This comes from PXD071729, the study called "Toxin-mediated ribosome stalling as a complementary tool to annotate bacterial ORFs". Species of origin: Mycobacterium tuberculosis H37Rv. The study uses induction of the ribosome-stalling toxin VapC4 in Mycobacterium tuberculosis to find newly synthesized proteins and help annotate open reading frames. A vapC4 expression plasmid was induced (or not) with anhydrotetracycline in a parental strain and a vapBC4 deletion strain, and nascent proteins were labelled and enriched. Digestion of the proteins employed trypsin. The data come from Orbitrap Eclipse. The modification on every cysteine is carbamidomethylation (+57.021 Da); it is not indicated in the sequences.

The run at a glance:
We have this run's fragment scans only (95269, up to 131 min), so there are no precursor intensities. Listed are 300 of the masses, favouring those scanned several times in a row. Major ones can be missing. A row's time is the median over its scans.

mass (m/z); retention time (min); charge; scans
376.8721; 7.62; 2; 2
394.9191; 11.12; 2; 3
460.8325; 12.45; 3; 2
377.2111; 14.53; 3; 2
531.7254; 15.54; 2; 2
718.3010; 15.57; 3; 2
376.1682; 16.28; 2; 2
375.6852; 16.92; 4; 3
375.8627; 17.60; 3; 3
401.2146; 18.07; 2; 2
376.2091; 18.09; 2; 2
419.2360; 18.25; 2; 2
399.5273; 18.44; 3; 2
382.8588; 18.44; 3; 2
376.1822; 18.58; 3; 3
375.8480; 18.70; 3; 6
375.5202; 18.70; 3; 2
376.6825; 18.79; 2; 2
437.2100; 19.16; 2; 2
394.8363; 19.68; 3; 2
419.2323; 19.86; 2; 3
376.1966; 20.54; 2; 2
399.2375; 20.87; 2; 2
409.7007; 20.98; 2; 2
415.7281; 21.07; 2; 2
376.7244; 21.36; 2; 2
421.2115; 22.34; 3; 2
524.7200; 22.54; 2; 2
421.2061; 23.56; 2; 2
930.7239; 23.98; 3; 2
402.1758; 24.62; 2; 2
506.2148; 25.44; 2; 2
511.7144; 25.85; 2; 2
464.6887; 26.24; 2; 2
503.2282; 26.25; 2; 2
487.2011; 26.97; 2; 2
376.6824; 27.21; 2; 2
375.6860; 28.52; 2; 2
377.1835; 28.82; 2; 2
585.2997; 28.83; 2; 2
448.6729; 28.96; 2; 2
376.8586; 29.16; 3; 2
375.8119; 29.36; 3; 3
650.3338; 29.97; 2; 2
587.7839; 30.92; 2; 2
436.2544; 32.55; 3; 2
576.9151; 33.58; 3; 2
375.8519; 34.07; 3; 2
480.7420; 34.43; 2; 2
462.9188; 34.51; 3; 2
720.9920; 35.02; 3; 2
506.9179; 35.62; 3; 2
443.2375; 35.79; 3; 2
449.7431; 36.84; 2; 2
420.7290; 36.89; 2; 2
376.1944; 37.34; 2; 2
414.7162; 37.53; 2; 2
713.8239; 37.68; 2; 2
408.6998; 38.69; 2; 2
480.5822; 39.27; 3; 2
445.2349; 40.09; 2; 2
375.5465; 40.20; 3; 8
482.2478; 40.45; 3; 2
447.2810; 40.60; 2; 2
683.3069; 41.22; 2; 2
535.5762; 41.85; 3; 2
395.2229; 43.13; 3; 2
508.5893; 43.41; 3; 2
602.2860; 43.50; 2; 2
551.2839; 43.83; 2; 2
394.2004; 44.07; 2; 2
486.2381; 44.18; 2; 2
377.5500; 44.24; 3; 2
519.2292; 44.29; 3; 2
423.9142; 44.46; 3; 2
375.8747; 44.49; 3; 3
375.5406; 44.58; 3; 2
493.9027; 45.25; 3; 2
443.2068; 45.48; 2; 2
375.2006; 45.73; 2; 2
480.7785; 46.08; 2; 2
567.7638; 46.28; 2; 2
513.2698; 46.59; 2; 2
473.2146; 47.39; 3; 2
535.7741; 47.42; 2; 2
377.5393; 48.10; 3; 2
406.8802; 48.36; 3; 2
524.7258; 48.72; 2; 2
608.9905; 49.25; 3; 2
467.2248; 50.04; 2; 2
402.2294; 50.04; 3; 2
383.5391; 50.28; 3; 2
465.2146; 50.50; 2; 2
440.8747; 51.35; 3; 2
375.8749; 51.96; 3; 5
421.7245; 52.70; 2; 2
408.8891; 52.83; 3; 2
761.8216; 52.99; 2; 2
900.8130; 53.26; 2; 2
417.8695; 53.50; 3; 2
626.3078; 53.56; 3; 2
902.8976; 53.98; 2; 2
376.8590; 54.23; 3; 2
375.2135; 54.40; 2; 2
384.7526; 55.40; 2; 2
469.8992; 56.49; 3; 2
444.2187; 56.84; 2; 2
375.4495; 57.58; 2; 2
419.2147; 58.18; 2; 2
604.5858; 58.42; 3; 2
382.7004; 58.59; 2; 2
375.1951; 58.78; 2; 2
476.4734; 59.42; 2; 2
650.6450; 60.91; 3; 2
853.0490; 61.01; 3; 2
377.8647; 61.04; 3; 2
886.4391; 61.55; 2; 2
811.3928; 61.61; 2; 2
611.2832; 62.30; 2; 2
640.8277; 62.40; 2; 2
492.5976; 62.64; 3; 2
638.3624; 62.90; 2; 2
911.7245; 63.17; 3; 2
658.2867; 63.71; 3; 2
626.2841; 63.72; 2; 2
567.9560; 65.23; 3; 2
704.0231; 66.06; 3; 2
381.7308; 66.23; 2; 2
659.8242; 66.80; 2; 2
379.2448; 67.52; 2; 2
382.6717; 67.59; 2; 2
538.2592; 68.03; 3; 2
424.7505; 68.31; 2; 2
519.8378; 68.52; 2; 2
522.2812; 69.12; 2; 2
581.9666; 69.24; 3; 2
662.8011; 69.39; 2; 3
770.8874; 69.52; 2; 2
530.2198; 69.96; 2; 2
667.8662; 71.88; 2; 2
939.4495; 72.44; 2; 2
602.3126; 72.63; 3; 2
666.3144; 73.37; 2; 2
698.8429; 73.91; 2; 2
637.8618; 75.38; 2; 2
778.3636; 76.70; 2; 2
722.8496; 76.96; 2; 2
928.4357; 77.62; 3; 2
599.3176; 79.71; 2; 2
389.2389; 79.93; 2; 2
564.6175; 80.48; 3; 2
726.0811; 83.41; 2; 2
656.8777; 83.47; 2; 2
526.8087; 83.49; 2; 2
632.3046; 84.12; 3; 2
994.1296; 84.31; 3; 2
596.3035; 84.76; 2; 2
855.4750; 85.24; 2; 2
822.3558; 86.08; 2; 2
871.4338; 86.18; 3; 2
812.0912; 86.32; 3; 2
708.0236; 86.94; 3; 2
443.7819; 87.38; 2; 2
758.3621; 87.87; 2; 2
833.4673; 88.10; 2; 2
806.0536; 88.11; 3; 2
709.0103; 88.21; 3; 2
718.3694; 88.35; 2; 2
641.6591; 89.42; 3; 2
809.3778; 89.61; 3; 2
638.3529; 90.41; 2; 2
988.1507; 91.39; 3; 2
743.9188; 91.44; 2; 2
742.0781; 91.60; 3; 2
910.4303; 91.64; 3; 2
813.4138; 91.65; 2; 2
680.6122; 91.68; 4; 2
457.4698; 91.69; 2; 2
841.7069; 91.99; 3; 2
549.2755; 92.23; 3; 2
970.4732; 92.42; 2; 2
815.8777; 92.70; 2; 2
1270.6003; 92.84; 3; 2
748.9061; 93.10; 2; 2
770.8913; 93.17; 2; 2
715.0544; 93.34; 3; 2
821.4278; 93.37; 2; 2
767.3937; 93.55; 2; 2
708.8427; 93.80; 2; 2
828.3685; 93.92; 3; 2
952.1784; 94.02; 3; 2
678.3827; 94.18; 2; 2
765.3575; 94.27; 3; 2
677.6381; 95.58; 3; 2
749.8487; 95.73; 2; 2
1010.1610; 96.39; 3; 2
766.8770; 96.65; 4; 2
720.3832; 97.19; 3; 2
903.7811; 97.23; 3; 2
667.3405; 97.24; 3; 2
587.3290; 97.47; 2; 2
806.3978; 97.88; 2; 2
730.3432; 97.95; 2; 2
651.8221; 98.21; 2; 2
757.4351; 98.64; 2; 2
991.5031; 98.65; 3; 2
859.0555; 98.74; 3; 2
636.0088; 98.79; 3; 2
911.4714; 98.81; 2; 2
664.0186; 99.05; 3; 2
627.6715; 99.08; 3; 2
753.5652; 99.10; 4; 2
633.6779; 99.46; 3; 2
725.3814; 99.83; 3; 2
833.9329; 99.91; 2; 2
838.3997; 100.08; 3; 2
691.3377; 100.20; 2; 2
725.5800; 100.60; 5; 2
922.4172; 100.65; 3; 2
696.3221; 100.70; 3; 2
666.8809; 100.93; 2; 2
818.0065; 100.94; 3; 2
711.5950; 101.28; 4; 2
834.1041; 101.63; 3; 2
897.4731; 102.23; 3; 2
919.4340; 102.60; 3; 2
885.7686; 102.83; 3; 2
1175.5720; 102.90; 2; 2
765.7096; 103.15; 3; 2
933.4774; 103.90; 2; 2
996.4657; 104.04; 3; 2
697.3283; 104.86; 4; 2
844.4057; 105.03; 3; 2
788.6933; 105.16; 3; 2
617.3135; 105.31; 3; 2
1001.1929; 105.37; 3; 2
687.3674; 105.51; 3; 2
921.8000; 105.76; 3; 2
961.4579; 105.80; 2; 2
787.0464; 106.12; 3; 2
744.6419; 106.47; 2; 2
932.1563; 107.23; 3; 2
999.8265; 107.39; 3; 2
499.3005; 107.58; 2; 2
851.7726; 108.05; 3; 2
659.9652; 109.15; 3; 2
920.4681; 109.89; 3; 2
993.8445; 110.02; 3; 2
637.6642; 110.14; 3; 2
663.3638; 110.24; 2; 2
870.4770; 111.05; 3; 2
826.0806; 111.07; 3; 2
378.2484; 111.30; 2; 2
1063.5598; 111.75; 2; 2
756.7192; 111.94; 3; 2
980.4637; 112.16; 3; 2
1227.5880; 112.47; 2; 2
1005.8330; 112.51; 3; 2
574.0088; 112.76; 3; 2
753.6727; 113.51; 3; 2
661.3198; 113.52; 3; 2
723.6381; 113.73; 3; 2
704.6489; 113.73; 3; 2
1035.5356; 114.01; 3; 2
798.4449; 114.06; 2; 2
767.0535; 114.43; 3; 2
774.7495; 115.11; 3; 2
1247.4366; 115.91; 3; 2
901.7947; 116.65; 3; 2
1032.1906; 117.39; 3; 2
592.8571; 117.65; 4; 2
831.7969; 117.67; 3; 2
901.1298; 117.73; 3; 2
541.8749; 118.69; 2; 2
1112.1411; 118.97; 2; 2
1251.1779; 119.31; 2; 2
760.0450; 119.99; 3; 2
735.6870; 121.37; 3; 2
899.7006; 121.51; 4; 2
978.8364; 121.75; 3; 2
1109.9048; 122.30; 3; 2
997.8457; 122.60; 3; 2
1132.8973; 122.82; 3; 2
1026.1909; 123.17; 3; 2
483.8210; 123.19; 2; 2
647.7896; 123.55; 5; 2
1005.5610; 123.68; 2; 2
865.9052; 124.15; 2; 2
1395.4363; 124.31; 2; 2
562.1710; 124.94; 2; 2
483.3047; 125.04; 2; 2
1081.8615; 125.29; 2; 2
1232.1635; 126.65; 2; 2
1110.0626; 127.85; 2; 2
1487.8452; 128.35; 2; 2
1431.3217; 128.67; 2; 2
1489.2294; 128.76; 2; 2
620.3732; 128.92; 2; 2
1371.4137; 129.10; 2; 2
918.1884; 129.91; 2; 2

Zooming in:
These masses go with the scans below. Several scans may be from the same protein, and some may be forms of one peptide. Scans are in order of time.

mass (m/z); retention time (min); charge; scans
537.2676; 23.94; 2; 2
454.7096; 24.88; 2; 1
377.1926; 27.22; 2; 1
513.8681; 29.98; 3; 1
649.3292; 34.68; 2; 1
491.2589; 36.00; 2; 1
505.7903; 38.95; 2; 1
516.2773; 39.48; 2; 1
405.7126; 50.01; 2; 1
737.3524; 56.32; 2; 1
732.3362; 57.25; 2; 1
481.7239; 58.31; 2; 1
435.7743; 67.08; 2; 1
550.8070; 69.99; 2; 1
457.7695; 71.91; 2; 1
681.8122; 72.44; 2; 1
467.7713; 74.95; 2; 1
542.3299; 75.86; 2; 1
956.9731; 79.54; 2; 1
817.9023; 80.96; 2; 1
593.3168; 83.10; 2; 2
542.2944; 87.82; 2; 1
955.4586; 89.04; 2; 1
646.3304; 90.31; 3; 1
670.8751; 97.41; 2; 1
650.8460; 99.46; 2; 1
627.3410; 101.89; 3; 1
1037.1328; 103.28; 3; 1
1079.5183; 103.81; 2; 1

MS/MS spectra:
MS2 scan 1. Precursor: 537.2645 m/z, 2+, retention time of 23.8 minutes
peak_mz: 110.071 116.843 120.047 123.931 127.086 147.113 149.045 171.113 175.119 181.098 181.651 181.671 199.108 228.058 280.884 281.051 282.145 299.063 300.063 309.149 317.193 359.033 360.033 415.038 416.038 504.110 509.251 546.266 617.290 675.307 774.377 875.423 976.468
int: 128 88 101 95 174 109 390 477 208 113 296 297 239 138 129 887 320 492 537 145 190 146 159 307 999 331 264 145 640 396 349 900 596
Ranked matches:
  PTTVENDAAR	0.99
What each peak is: a2 = 171.113; y1 = 175.119; b2-H2O = 181.098; b2 = 199.108; b3-H2O = 282.145; y3 = 317.193; y5 = 546.266; y6 = 675.307; y7 = 774.377; y8 = 875.423; y9 = 976.468

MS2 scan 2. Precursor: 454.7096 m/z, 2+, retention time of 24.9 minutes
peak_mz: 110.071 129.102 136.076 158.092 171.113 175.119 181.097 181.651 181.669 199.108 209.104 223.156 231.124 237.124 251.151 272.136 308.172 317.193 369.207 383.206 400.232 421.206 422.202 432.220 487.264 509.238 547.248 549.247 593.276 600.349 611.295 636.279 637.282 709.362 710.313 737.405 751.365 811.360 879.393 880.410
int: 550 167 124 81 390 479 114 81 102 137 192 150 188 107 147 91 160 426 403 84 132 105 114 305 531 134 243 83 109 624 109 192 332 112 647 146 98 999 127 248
Ranked matches: no confident match
Some peaks fit a peptide that may have been co-isolated: VAHLSPQR (2+, m/z 454.26): b2 = 171.113; y1 = 175.119; b3 = 308.172; y3 = 400.232; y4 = 487.264; y5 = 600.349; y6 = 737.405

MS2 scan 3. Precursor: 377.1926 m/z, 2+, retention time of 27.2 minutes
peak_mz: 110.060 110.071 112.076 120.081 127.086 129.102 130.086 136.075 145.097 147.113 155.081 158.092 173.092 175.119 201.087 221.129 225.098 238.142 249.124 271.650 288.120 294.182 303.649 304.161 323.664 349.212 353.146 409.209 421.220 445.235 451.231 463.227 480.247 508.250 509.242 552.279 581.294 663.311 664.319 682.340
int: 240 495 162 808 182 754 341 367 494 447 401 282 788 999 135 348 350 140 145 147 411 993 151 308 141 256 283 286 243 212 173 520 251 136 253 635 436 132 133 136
Ranked matches:
  ATTADFK	0.99
What each peak is: Imm-F = 120.081; y1-H2O = 129.102; y1-NH3 = 130.086; a2 = 145.097; y1 = 147.113; b2-H2O = 155.081; b2 = 173.092; internal TAD = 288.120; y2 = 294.182; y3 = 409.209; y4 = 480.247; y5 = 581.294; y6 = 682.340

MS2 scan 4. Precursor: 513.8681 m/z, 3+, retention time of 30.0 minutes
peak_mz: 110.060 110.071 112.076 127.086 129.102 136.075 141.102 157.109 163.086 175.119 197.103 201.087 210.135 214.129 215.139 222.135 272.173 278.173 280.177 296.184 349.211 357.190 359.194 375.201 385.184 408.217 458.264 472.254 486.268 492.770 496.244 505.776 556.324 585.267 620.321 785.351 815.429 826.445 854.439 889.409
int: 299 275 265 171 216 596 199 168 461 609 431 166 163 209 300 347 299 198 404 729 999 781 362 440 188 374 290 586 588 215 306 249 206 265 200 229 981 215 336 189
Ranked matches: unidentified

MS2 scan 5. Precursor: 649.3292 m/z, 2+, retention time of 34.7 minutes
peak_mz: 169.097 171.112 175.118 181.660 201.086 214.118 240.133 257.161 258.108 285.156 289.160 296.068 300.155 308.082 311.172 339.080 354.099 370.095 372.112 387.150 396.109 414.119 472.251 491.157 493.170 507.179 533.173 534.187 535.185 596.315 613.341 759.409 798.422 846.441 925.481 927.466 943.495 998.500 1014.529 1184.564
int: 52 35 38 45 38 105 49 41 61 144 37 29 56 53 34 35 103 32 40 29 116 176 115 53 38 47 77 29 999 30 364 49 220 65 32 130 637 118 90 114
Ranked matches:
  IGEAEGQPQVNR	0.99
What each peak is: b2 = 171.112; y1 = 175.118; internal GEA = 258.108; y2 = 289.160; b3 = 300.155; internal GEAE = 387.150; y5-NH3 = 596.315; y5 = 613.341; y7 = 798.422; y8 = 927.466; y9 = 998.500; y11 = 1184.564
Apparently also in the isolation window: AAAAAPSGTAVGAGAR (2+, m/z 649.84): b3 = 214.118; b4 = 285.156; y9 = 759.409; y10 = 846.441; y11 = 943.495; y12 = 1014.529

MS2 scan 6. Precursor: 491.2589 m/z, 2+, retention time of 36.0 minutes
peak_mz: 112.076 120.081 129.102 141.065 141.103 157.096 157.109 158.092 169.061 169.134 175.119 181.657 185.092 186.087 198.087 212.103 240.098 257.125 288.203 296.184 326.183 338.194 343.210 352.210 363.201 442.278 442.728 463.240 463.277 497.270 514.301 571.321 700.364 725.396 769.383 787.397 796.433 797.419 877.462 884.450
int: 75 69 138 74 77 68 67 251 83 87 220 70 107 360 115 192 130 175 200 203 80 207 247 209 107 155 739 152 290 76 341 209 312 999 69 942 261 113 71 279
Ranked matches:
  NAAPNPELR	0.99
What each peak is: y1-H2O = 157.109; a2 = 158.092; b2-NH3 = 169.061; y1 = 175.119; b2 = 186.087; b3-NH3 = 240.098; b3 = 257.125; y2 = 288.203; y6²⁺ = 363.201; y4-NH3 = 497.270; y4 = 514.301; y6 = 725.396; y7 = 796.433

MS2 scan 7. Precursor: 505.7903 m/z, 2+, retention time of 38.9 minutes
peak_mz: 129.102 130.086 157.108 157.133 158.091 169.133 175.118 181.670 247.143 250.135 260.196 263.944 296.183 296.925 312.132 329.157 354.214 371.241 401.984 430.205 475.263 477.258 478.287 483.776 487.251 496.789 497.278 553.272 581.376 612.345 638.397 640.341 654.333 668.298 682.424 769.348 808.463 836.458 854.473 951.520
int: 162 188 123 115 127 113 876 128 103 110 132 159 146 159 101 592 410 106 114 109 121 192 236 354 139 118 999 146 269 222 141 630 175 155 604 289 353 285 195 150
Ranked matches:
  RGDTPLPVR	0.99
What each peak is: y1-H2O = 157.108; y1-NH3 = 158.091; y1 = 175.118; b3-NH3 = 312.132; b3 = 329.157; y3-NH3 = 354.214; y3 = 371.241; b4 = 430.205; prec-H2O²⁺ = 496.789; prec-NH3²⁺ = 497.278; y5 = 581.376; a6 = 612.345; b6 = 640.341; y6 = 682.424; a8 = 808.463; b8 = 836.458; y8 = 854.473

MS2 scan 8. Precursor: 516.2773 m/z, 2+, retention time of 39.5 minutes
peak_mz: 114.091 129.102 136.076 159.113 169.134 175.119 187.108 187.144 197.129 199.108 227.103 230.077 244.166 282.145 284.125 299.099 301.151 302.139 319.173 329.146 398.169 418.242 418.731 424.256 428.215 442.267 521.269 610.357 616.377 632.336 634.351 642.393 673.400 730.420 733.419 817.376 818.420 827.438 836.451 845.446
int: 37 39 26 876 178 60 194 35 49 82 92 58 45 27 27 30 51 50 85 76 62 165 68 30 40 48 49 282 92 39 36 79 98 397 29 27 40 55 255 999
Ranked matches:
  SVDGGVVVSGR	0.99
What each peak is: a2 = 159.113; y1 = 175.119; b2 = 187.108; internal DGG = 230.077; b3-H2O = 284.125; y3 = 319.173; internal VDGG = 329.146; b5-H2O = 398.169; y4 = 418.242; y6 = 616.377; y7 = 673.400; y8 = 730.420; y9-H2O = 827.438; y9 = 845.446

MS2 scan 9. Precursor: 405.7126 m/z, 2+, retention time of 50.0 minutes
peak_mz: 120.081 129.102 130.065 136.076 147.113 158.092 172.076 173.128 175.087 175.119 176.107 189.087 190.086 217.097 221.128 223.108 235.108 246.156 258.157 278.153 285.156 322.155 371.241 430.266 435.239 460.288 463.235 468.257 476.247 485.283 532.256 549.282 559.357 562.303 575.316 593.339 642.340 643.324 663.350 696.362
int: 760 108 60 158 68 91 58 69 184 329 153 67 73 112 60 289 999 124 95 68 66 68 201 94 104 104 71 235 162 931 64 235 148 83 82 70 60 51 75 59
Ranked matches:
  FTVNAMK	0.99
What each peak is: Imm-F = 120.081; y1-H2O = 129.102; y1 = 147.113; a2 = 221.128; y2 = 278.153; y4 = 463.235; y5 = 562.303; y6 = 663.350

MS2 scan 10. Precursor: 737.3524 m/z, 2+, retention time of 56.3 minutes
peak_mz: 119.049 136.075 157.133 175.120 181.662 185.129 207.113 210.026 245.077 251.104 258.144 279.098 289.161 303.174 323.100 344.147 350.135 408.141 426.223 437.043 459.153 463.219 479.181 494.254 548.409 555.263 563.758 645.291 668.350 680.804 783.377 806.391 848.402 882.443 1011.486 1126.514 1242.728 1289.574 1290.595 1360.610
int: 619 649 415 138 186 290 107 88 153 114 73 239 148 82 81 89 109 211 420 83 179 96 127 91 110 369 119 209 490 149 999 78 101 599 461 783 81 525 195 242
Ranked matches:
  IAYDEVDIEHNR	0.99
What each peak is: Imm-Y = 136.075; a2 = 157.133; y1 = 175.120; b2 = 185.129; internal DE = 245.077; internal YD-CO = 251.104; internal YD = 279.098; y2 = 289.161; internal DEV = 344.147; internal AYD = 350.135; internal YDE = 408.141; y3 = 426.223; b4 = 463.219; y4 = 555.263; y9²⁺ = 563.758; y10²⁺ = 645.291; y5 = 668.350; y11²⁺ = 680.804; y6 = 783.377; y7 = 882.443; y8 = 1011.486; y9 = 1126.514; y10 = 1289.574; y11 = 1360.610

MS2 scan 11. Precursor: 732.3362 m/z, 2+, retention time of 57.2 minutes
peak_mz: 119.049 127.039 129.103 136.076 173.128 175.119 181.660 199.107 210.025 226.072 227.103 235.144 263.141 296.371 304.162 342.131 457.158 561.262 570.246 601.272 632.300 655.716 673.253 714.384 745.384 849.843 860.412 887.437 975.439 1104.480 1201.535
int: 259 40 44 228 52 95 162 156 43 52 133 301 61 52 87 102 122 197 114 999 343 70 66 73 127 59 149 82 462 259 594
Ranked matches:
  VYPEDDLAGAEER	0.99
What each peak is: Imm-Y = 136.076; y1 = 175.119; internal PE-CO = 199.107; internal PE = 227.103; a2 = 235.144; b2 = 263.141; y2 = 304.162; internal PED = 342.131; internal PEDD = 457.158; y5 = 561.262; y11²⁺ = 601.272; y6 = 632.300; y7 = 745.384; y8 = 860.412; y9 = 975.439; y10 = 1104.480; y11 = 1201.535

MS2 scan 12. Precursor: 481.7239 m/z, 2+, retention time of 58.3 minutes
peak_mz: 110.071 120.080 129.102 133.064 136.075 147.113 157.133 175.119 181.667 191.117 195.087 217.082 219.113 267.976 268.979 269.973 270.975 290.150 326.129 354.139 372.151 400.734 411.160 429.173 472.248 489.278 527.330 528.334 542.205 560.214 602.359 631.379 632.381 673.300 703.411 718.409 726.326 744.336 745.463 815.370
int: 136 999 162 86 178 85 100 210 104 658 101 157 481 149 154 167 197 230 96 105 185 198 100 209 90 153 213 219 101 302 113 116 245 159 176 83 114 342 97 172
Ranked matches:
  FAALMGHSE	0.99
What each peak is: Imm-H = 110.071; Imm-F = 120.080; a2 = 191.117; internal GH = 195.087; y2-H2O = 217.082; b2 = 219.113; b3 = 290.150; internal MGH = 326.129; y3-H2O = 354.139; y3 = 372.151; y4-H2O = 411.160; y4 = 429.173; y5-H2O = 542.205; y5 = 560.214; y6 = 673.300; y7-H2O = 726.326; y7 = 744.336; y8 = 815.370

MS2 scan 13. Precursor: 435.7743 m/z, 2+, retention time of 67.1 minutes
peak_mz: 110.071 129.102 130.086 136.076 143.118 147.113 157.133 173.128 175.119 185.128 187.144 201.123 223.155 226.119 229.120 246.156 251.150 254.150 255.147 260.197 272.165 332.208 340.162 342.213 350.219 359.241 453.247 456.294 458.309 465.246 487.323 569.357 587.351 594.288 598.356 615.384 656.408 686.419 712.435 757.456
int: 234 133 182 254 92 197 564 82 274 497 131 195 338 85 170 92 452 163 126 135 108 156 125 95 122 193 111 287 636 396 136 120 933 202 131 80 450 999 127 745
Ranked matches:
  LAVEVLAR	0.99
What each peak is: a2 = 157.133; y1 = 175.119; b2 = 185.128; internal VE-CO = 201.123; internal VE = 229.120; y2 = 246.156; y3-NH3 = 342.213; y3 = 359.241; y4 = 458.309; y5 = 587.351; y6 = 686.419; y7 = 757.456
Apparently also in the isolation window: HLVDEPQNLIK (3+, m/z 435.91): y1 = 147.113; b2 = 251.150; y2 = 260.197; b3 = 350.219; b4 = 465.246; y4 = 487.323; b5 = 594.288; y5 = 615.384; y6 = 712.435

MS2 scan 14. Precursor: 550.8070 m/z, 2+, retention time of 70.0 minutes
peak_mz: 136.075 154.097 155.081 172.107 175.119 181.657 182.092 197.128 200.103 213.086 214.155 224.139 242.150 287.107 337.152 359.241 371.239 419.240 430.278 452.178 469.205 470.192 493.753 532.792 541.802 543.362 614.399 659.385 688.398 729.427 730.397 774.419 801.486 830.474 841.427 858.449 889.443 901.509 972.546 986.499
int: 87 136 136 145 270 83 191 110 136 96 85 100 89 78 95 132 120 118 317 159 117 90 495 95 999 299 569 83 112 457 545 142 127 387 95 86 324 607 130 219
Ranked matches:
  QAATDALAALR	0.99
What each peak is: a2 = 172.107; y1 = 175.119; b2-H2O = 182.092; b2 = 200.103; y3 = 359.241; y4 = 430.278; b5-H2O = 469.205; b5-NH3 = 470.192; prec-H2O²⁺ = 541.802; y5 = 543.362; y6 = 614.399; y7 = 729.427; y8 = 830.474; y9 = 901.509; y10 = 972.546

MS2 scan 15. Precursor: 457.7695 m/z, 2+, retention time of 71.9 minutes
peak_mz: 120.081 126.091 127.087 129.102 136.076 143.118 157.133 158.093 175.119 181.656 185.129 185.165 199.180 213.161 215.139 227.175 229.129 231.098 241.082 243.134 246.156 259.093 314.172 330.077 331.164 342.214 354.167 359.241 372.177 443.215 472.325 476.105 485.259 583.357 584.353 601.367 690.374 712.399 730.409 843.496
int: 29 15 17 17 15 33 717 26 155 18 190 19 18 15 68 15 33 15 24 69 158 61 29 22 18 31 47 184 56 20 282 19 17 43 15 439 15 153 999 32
Ranked matches:
  EIAELAIR	0.95
  EIAELIAR	0.05
Two adjacent residues could be the other way round.
What each peak is (top candidate): y1-NH3 = 158.093; y1 = 175.119; a2 = 215.139; b2 = 243.134; b3 = 314.172; y3-NH3 = 342.214; y3 = 359.241; b4 = 443.215; y4 = 472.325; y5-H2O = 583.357; y5 = 601.367

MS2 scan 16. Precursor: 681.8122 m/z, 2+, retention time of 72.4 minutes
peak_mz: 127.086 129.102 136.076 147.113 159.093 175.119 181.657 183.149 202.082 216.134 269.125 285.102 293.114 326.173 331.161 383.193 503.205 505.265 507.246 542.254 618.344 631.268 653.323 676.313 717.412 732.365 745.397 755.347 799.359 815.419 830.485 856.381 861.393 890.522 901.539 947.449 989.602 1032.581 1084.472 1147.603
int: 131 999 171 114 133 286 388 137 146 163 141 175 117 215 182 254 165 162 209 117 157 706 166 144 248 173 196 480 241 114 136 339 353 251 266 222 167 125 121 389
Ranked matches:
  M[Oxidation]HFAQPAGPLDY	0.90
What each peak is: Imm-Y = 136.076; b2 = 285.102; internal PLD = 326.173; internal GPLD = 383.193; b4 = 503.205; y4 = 507.246; b5 = 631.268; y7 = 732.365; b7 = 799.359; b8 = 856.381

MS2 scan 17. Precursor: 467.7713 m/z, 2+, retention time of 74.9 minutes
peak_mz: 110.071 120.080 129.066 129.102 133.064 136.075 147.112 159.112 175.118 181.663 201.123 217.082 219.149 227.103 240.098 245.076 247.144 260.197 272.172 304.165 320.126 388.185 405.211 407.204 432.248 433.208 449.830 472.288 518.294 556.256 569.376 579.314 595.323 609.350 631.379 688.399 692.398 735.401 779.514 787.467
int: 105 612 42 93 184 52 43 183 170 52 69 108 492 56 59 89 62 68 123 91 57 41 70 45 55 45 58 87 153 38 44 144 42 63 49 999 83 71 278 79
Ranked matches:
  FVGLLTER	0.99
What each peak is: Imm-F = 120.080; y1 = 175.118; a2 = 219.149; b2 = 247.144; b3 = 304.165; y3-NH3 = 388.185; y3 = 405.211; y4 = 518.294; b6 = 631.379; y6 = 688.399; y7 = 787.467

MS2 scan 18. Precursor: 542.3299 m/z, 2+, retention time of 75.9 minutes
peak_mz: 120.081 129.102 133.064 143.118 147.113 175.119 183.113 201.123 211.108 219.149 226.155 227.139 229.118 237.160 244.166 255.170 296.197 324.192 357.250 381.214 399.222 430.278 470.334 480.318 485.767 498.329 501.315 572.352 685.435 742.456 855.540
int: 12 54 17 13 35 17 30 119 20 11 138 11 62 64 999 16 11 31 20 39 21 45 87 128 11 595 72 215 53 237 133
Ranked matches:
  EVIGIAAGVVR	0.99
What each peak is: y1 = 175.119; a2 = 201.123; b2-H2O = 211.108; b2 = 229.118; b3-H2O = 324.192; b4-H2O = 381.214; b4 = 399.222; y4 = 430.278; y5 = 501.315; y6 = 572.352; y7 = 685.435; y8 = 742.456; y9 = 855.540

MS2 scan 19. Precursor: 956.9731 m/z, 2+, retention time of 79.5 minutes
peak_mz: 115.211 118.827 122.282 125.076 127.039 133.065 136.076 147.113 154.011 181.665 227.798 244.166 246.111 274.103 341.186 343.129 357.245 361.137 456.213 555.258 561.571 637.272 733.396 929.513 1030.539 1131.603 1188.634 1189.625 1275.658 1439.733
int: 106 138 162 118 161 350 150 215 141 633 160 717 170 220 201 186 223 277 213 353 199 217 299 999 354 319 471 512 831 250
Ranked matches:
  ISSADYSGTTPVGSMTLPK as its M+1 isotope	0.90
What each peak is: Imm-Y = 136.076; y1 = 147.113; y2 = 244.166; internal SSA = 246.111; internal SAD = 274.103; b4-H2O = 341.186; y3 = 357.245; internal SSAD = 361.137; b5-H2O = 456.213; b6 = 637.272; y7 = 733.396; y9 = 929.513; y11 = 1131.603; y12 = 1188.634; y13 = 1275.658

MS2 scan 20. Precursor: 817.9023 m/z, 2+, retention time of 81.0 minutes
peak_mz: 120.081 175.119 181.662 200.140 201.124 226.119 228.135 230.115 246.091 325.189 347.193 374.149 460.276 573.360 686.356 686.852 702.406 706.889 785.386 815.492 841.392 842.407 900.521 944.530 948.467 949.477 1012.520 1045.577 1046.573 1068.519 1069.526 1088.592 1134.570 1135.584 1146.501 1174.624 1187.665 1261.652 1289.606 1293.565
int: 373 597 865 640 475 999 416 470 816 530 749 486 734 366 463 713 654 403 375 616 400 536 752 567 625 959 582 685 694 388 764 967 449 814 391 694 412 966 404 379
Ranked matches:
  MNQSETEIEILAEK	0.99
What each peak is: b2 = 246.091; y3 = 347.193; b3 = 374.149; y4 = 460.276; y5 = 573.360; y12-H2O²⁺ = 686.356; y12-NH3²⁺ = 686.852; y6 = 702.406; y7 = 815.492; y8 = 944.530; y9 = 1045.577; y9+i = 1046.573; y10 = 1174.624; y11 = 1261.652

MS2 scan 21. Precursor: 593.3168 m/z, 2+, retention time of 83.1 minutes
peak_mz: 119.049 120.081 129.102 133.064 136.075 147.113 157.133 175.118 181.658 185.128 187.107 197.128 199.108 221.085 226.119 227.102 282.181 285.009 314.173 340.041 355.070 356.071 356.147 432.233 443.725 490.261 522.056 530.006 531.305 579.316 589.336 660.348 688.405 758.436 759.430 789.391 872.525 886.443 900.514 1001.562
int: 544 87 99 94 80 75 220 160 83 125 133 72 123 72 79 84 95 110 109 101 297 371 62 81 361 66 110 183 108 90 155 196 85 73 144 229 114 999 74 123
Ranked matches:
  VSIPEEVAWR	0.99
What each peak is: y1 = 175.118; b2 = 187.107; b3-H2O = 282.181; internal PEE = 356.147; y3 = 432.233; y7²⁺ = 443.725; y4 = 531.305; y5 = 660.348; y6 = 789.391; y7 = 886.443

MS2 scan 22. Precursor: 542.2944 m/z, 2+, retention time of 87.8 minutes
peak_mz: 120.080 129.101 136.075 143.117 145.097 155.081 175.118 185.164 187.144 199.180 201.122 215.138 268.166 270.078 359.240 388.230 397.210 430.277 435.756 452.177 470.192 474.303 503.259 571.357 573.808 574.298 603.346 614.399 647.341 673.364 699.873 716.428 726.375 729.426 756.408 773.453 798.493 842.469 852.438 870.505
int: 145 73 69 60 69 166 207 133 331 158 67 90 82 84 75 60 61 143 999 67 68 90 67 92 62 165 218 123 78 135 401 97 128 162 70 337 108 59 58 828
Against scan 14, this peptide measures about 17.03 Da lighter. Shared peaks include scan 14's y1, y3, y4, y6 and y7.
Ranked matches:
  [Gln->pyro-Glu]-QAATDALAALR	0.99
What each peak is: a2 = 155.081; y1 = 175.118; y3 = 359.240; y4 = 430.277; b5-H2O = 452.177; b5 = 470.192; y6 = 614.399; y7 = 729.426
Apparently also in the isolation window: TLPGIEVLSR (2+, m/z 542.82): b2 = 215.138; y4 = 474.303; y5 = 603.346; y6 = 716.428; y7 = 773.453; y8 = 870.505

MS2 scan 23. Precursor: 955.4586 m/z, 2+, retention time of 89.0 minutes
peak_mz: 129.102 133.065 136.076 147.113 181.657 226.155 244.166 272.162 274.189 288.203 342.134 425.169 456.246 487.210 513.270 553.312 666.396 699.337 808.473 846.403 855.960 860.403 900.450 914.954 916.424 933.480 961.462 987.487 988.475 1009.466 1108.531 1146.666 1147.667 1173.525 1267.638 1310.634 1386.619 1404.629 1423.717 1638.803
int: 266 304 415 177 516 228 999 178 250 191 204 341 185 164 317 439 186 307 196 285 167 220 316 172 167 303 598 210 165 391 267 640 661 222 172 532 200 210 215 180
Ranked matches:
  AGGSDVITTVYFGEGPPDK	0.95
What each peak is: y1-H2O = 129.102; Imm-Y = 136.076; y1 = 147.113; y4 = 456.246; b6 = 487.210; y5 = 513.270; y7 = 699.337; y8 = 846.403; y9 = 1009.466; y10 = 1108.531; y12 = 1310.634; y13 = 1423.717
Apparently also in the isolation window: AREQMSAAAAVDEDAEAPGAIAALPSPPR (3+, m/z 954.81): y5 = 553.312; y6 = 666.396; y8 = 808.473; y12 = 1146.666

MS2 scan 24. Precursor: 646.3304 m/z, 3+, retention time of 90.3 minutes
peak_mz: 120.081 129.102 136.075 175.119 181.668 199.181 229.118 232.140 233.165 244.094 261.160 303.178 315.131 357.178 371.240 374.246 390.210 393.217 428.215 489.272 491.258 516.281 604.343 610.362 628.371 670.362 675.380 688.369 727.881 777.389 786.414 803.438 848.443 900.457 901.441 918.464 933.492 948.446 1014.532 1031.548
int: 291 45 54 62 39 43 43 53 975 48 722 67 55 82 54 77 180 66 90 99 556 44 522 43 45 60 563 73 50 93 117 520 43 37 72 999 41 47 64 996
Ranked matches:
  EEVHPDLQIVGYADPVR	0.35
What each peak is: Imm-Y = 136.075; y1 = 175.119; y3 = 371.240; y7 = 777.389; b8 = 948.446
Apparently also in the isolation window: FLLDQAITSAGR (2+, m/z 646.35): y2 = 232.140; b2 = 261.160; y3 = 303.178; b3 = 374.246; y4 = 390.210; b4 = 489.272; y5 = 491.258; y6 = 604.343; y7 = 675.380; b6 = 688.369; y8 = 803.438; y9 = 918.464; y10 = 1031.548

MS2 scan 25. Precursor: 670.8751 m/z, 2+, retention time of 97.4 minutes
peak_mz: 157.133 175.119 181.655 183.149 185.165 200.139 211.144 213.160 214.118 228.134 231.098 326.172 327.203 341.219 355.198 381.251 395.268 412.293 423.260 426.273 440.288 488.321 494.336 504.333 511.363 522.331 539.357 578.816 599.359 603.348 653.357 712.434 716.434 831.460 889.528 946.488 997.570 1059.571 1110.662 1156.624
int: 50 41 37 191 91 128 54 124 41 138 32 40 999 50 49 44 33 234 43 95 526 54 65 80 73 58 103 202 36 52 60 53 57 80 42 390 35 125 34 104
Ranked matches:
  TELDGLIVLPDR	0.90
What each peak is: y1 = 175.119; b2 = 231.098; b3-H2O = 326.172; y5 = 599.359; y6 = 712.434; y9 = 997.570; y10 = 1110.662

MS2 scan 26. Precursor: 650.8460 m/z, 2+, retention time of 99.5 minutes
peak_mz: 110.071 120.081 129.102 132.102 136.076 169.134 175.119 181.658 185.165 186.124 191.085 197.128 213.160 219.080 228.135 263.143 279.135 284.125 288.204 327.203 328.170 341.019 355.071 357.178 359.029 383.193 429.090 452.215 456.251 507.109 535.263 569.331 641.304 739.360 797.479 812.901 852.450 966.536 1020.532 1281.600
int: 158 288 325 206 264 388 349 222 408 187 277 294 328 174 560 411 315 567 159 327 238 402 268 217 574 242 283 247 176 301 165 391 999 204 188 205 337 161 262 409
Ranked matches:
  VLLDQPADVSML	0.90
What each peak is: y1 = 132.102; a2 = 185.165; b2 = 213.160; y2 = 263.143; b5 = 569.331; b8 = 852.450; b10-H2O = 1020.532

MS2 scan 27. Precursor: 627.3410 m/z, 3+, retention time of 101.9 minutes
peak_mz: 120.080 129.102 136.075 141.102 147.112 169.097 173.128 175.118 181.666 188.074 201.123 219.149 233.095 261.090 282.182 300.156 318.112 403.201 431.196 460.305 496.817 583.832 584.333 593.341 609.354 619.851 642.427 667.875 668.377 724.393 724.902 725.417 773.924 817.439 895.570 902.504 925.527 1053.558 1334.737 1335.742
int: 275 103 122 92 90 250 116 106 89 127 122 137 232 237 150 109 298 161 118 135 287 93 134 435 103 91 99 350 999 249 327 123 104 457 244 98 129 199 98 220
Ranked matches:
  VFSVFDGPIVDRPLYR	0.90
What each peak is: Imm-F = 120.080; Imm-Y = 136.075; y1 = 175.118; a2 = 219.149; y10-H2O²⁺ = 584.333; y10²⁺ = 593.341; y12²⁺ = 724.393; y13²⁺ = 773.924; y14²⁺ = 817.439

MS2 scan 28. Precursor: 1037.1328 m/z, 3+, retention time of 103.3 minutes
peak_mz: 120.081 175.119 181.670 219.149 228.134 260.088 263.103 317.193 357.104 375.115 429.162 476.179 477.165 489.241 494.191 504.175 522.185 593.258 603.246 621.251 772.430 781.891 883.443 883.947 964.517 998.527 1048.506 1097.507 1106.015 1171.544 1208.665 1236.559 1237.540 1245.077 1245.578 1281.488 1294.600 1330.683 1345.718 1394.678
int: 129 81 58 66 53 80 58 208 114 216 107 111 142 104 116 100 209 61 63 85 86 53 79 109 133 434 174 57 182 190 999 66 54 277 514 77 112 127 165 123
Ranked matches:
  DGSDFVFMDSQDYEQHPLPEALVGDAAR	0.99
What each peak is: Imm-F = 120.081; y1 = 175.119; b3 = 260.088; internal DF = 263.103; y3 = 317.193; b4-H2O = 357.104; b4 = 375.115; y5 = 489.241; a5 = 494.191; b5-H2O = 504.175; b5 = 522.185; a6 = 593.258; b6-H2O = 603.246; b6 = 621.251; y8 = 772.430; y16²⁺ = 883.443; y16²⁺+i = 883.947; y10 = 998.527; y19²⁺ = 1048.506; y20-NH3²⁺ = 1097.507; y20²⁺ = 1106.015; y21²⁺ = 1171.544; y12 = 1208.665; y22-NH3²⁺ = 1236.559; y22²⁺ = 1245.077; y22²⁺+i = 1245.578; y23²⁺ = 1294.600; y13 = 1345.718

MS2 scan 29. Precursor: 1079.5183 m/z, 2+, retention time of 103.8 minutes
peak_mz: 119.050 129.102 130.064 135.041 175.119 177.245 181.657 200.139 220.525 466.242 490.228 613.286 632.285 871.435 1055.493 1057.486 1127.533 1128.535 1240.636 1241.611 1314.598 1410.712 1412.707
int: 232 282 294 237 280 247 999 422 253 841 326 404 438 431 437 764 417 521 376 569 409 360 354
Ranked matches: no peptide assigned

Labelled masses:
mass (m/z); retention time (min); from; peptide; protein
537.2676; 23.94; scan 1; PTTVENDAAR; Uncharacterized protein (P72005)
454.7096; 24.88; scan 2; unlabelled; -
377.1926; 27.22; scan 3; ATTADFK; efp
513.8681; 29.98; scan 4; unlabelled; -
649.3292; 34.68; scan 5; IGEAEGQPQVNR; helY
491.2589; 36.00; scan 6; NAAPNPELR; helY
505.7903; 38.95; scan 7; RGDTPLPVR; Conserved alanine and glycine and valine rich protein (I6XF31)
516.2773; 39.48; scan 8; SVDGGVVVSGR; Hydroxylase (O05773)
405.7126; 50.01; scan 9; FTVNAMK; add
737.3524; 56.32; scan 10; IAYDEVDIEHNR; Rv3198A
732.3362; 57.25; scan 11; VYPEDDLAGAEER; glbO
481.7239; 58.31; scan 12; FAALMGHSE; add
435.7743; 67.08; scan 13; LAVEVLAR; rmlA
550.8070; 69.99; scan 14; QAATDALAALR; helY
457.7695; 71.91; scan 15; EIAELAIR; add
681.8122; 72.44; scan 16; M[Oxidation]HFAQPAGPLDY; Probable conserved membrane protein (L0T243)
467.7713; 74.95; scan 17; FVGLLTER; helY
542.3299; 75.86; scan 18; EVIGIAAGVVR; Conserved alanine and glycine and valine rich protein (I6XF31)
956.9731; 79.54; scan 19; ISSADYSGTTPVGSMTLPK as its M+1 isotope; helY
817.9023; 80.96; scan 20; MNQSETEIEILAEK; Hydroxylase (O05773)
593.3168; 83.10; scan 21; VSIPEEVAWR; rmlA
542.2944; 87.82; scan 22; [Gln->pyro-Glu]-QAATDALAALR; helY
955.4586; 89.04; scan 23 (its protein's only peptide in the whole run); AGGSDVITTVYFGEGPPDK; Secreted protein (I6X7P2) (rests on one peptide)
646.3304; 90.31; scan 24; EEVHPDLQIVGYADPVR (only a guess); Probable conserved membrane protein (L0T243), if the peptide is right
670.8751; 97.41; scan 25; TELDGLIVLPDR; Uncharacterized protein (P72005)
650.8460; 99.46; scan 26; VLLDQPADVSML; Hydroxylase (O05773)
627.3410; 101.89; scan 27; VFSVFDGPIVDRPLYR; Hydroxylase (O05773)
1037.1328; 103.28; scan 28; DGSDFVFMDSQDYEQHPLPEALVGDAAR; efp
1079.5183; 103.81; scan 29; unlabelled; -

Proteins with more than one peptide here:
- Scans 1 and 25: 2 peptides of Uncharacterized protein (Rv1748, P72005). These scans cover residues 72-81 and 217-228 of its 243 residues.
- Scans 3 and 28: 2 peptides of Elongation factor P (efp, P9WNM3). These scans cover residues 2-8 and 76-103 of its 187 residues.
- Scans 5, 6, 14, 17, 19 and 22: 5 peptides of Probable helicase HelY (helY, P9WMR1). These scans cover residues 213-224, 542-552, 594-612, 711-718 and 878-886 of its 906 residues.
- Scans 7 and 18: 2 peptides of Conserved alanine and glycine and valine rich protein (Rv2696c, I6XF31). These scans cover residues 149-159 and 199-207 of its 259 residues.
- Scans 8, 20, 26 and 27: 4 peptides of Hydroxylase (Rv3094c, O05773). These scans cover residues 1-14, 123-133, 199-214 and 365-376 of its 376 residues.
- Scans 9, 12 and 15: 3 peptides of Adenosine deaminase (add, P63907). These scans cover residues 161-168, 330-336 and 357-365 of its 365 residues.
- Scans 13 and 21: 2 peptides of Glucose-1-phosphate thymidylyltransferase (rmlA, P9WH13). These scans cover residues 209-216 and 247-256 of its 288 residues.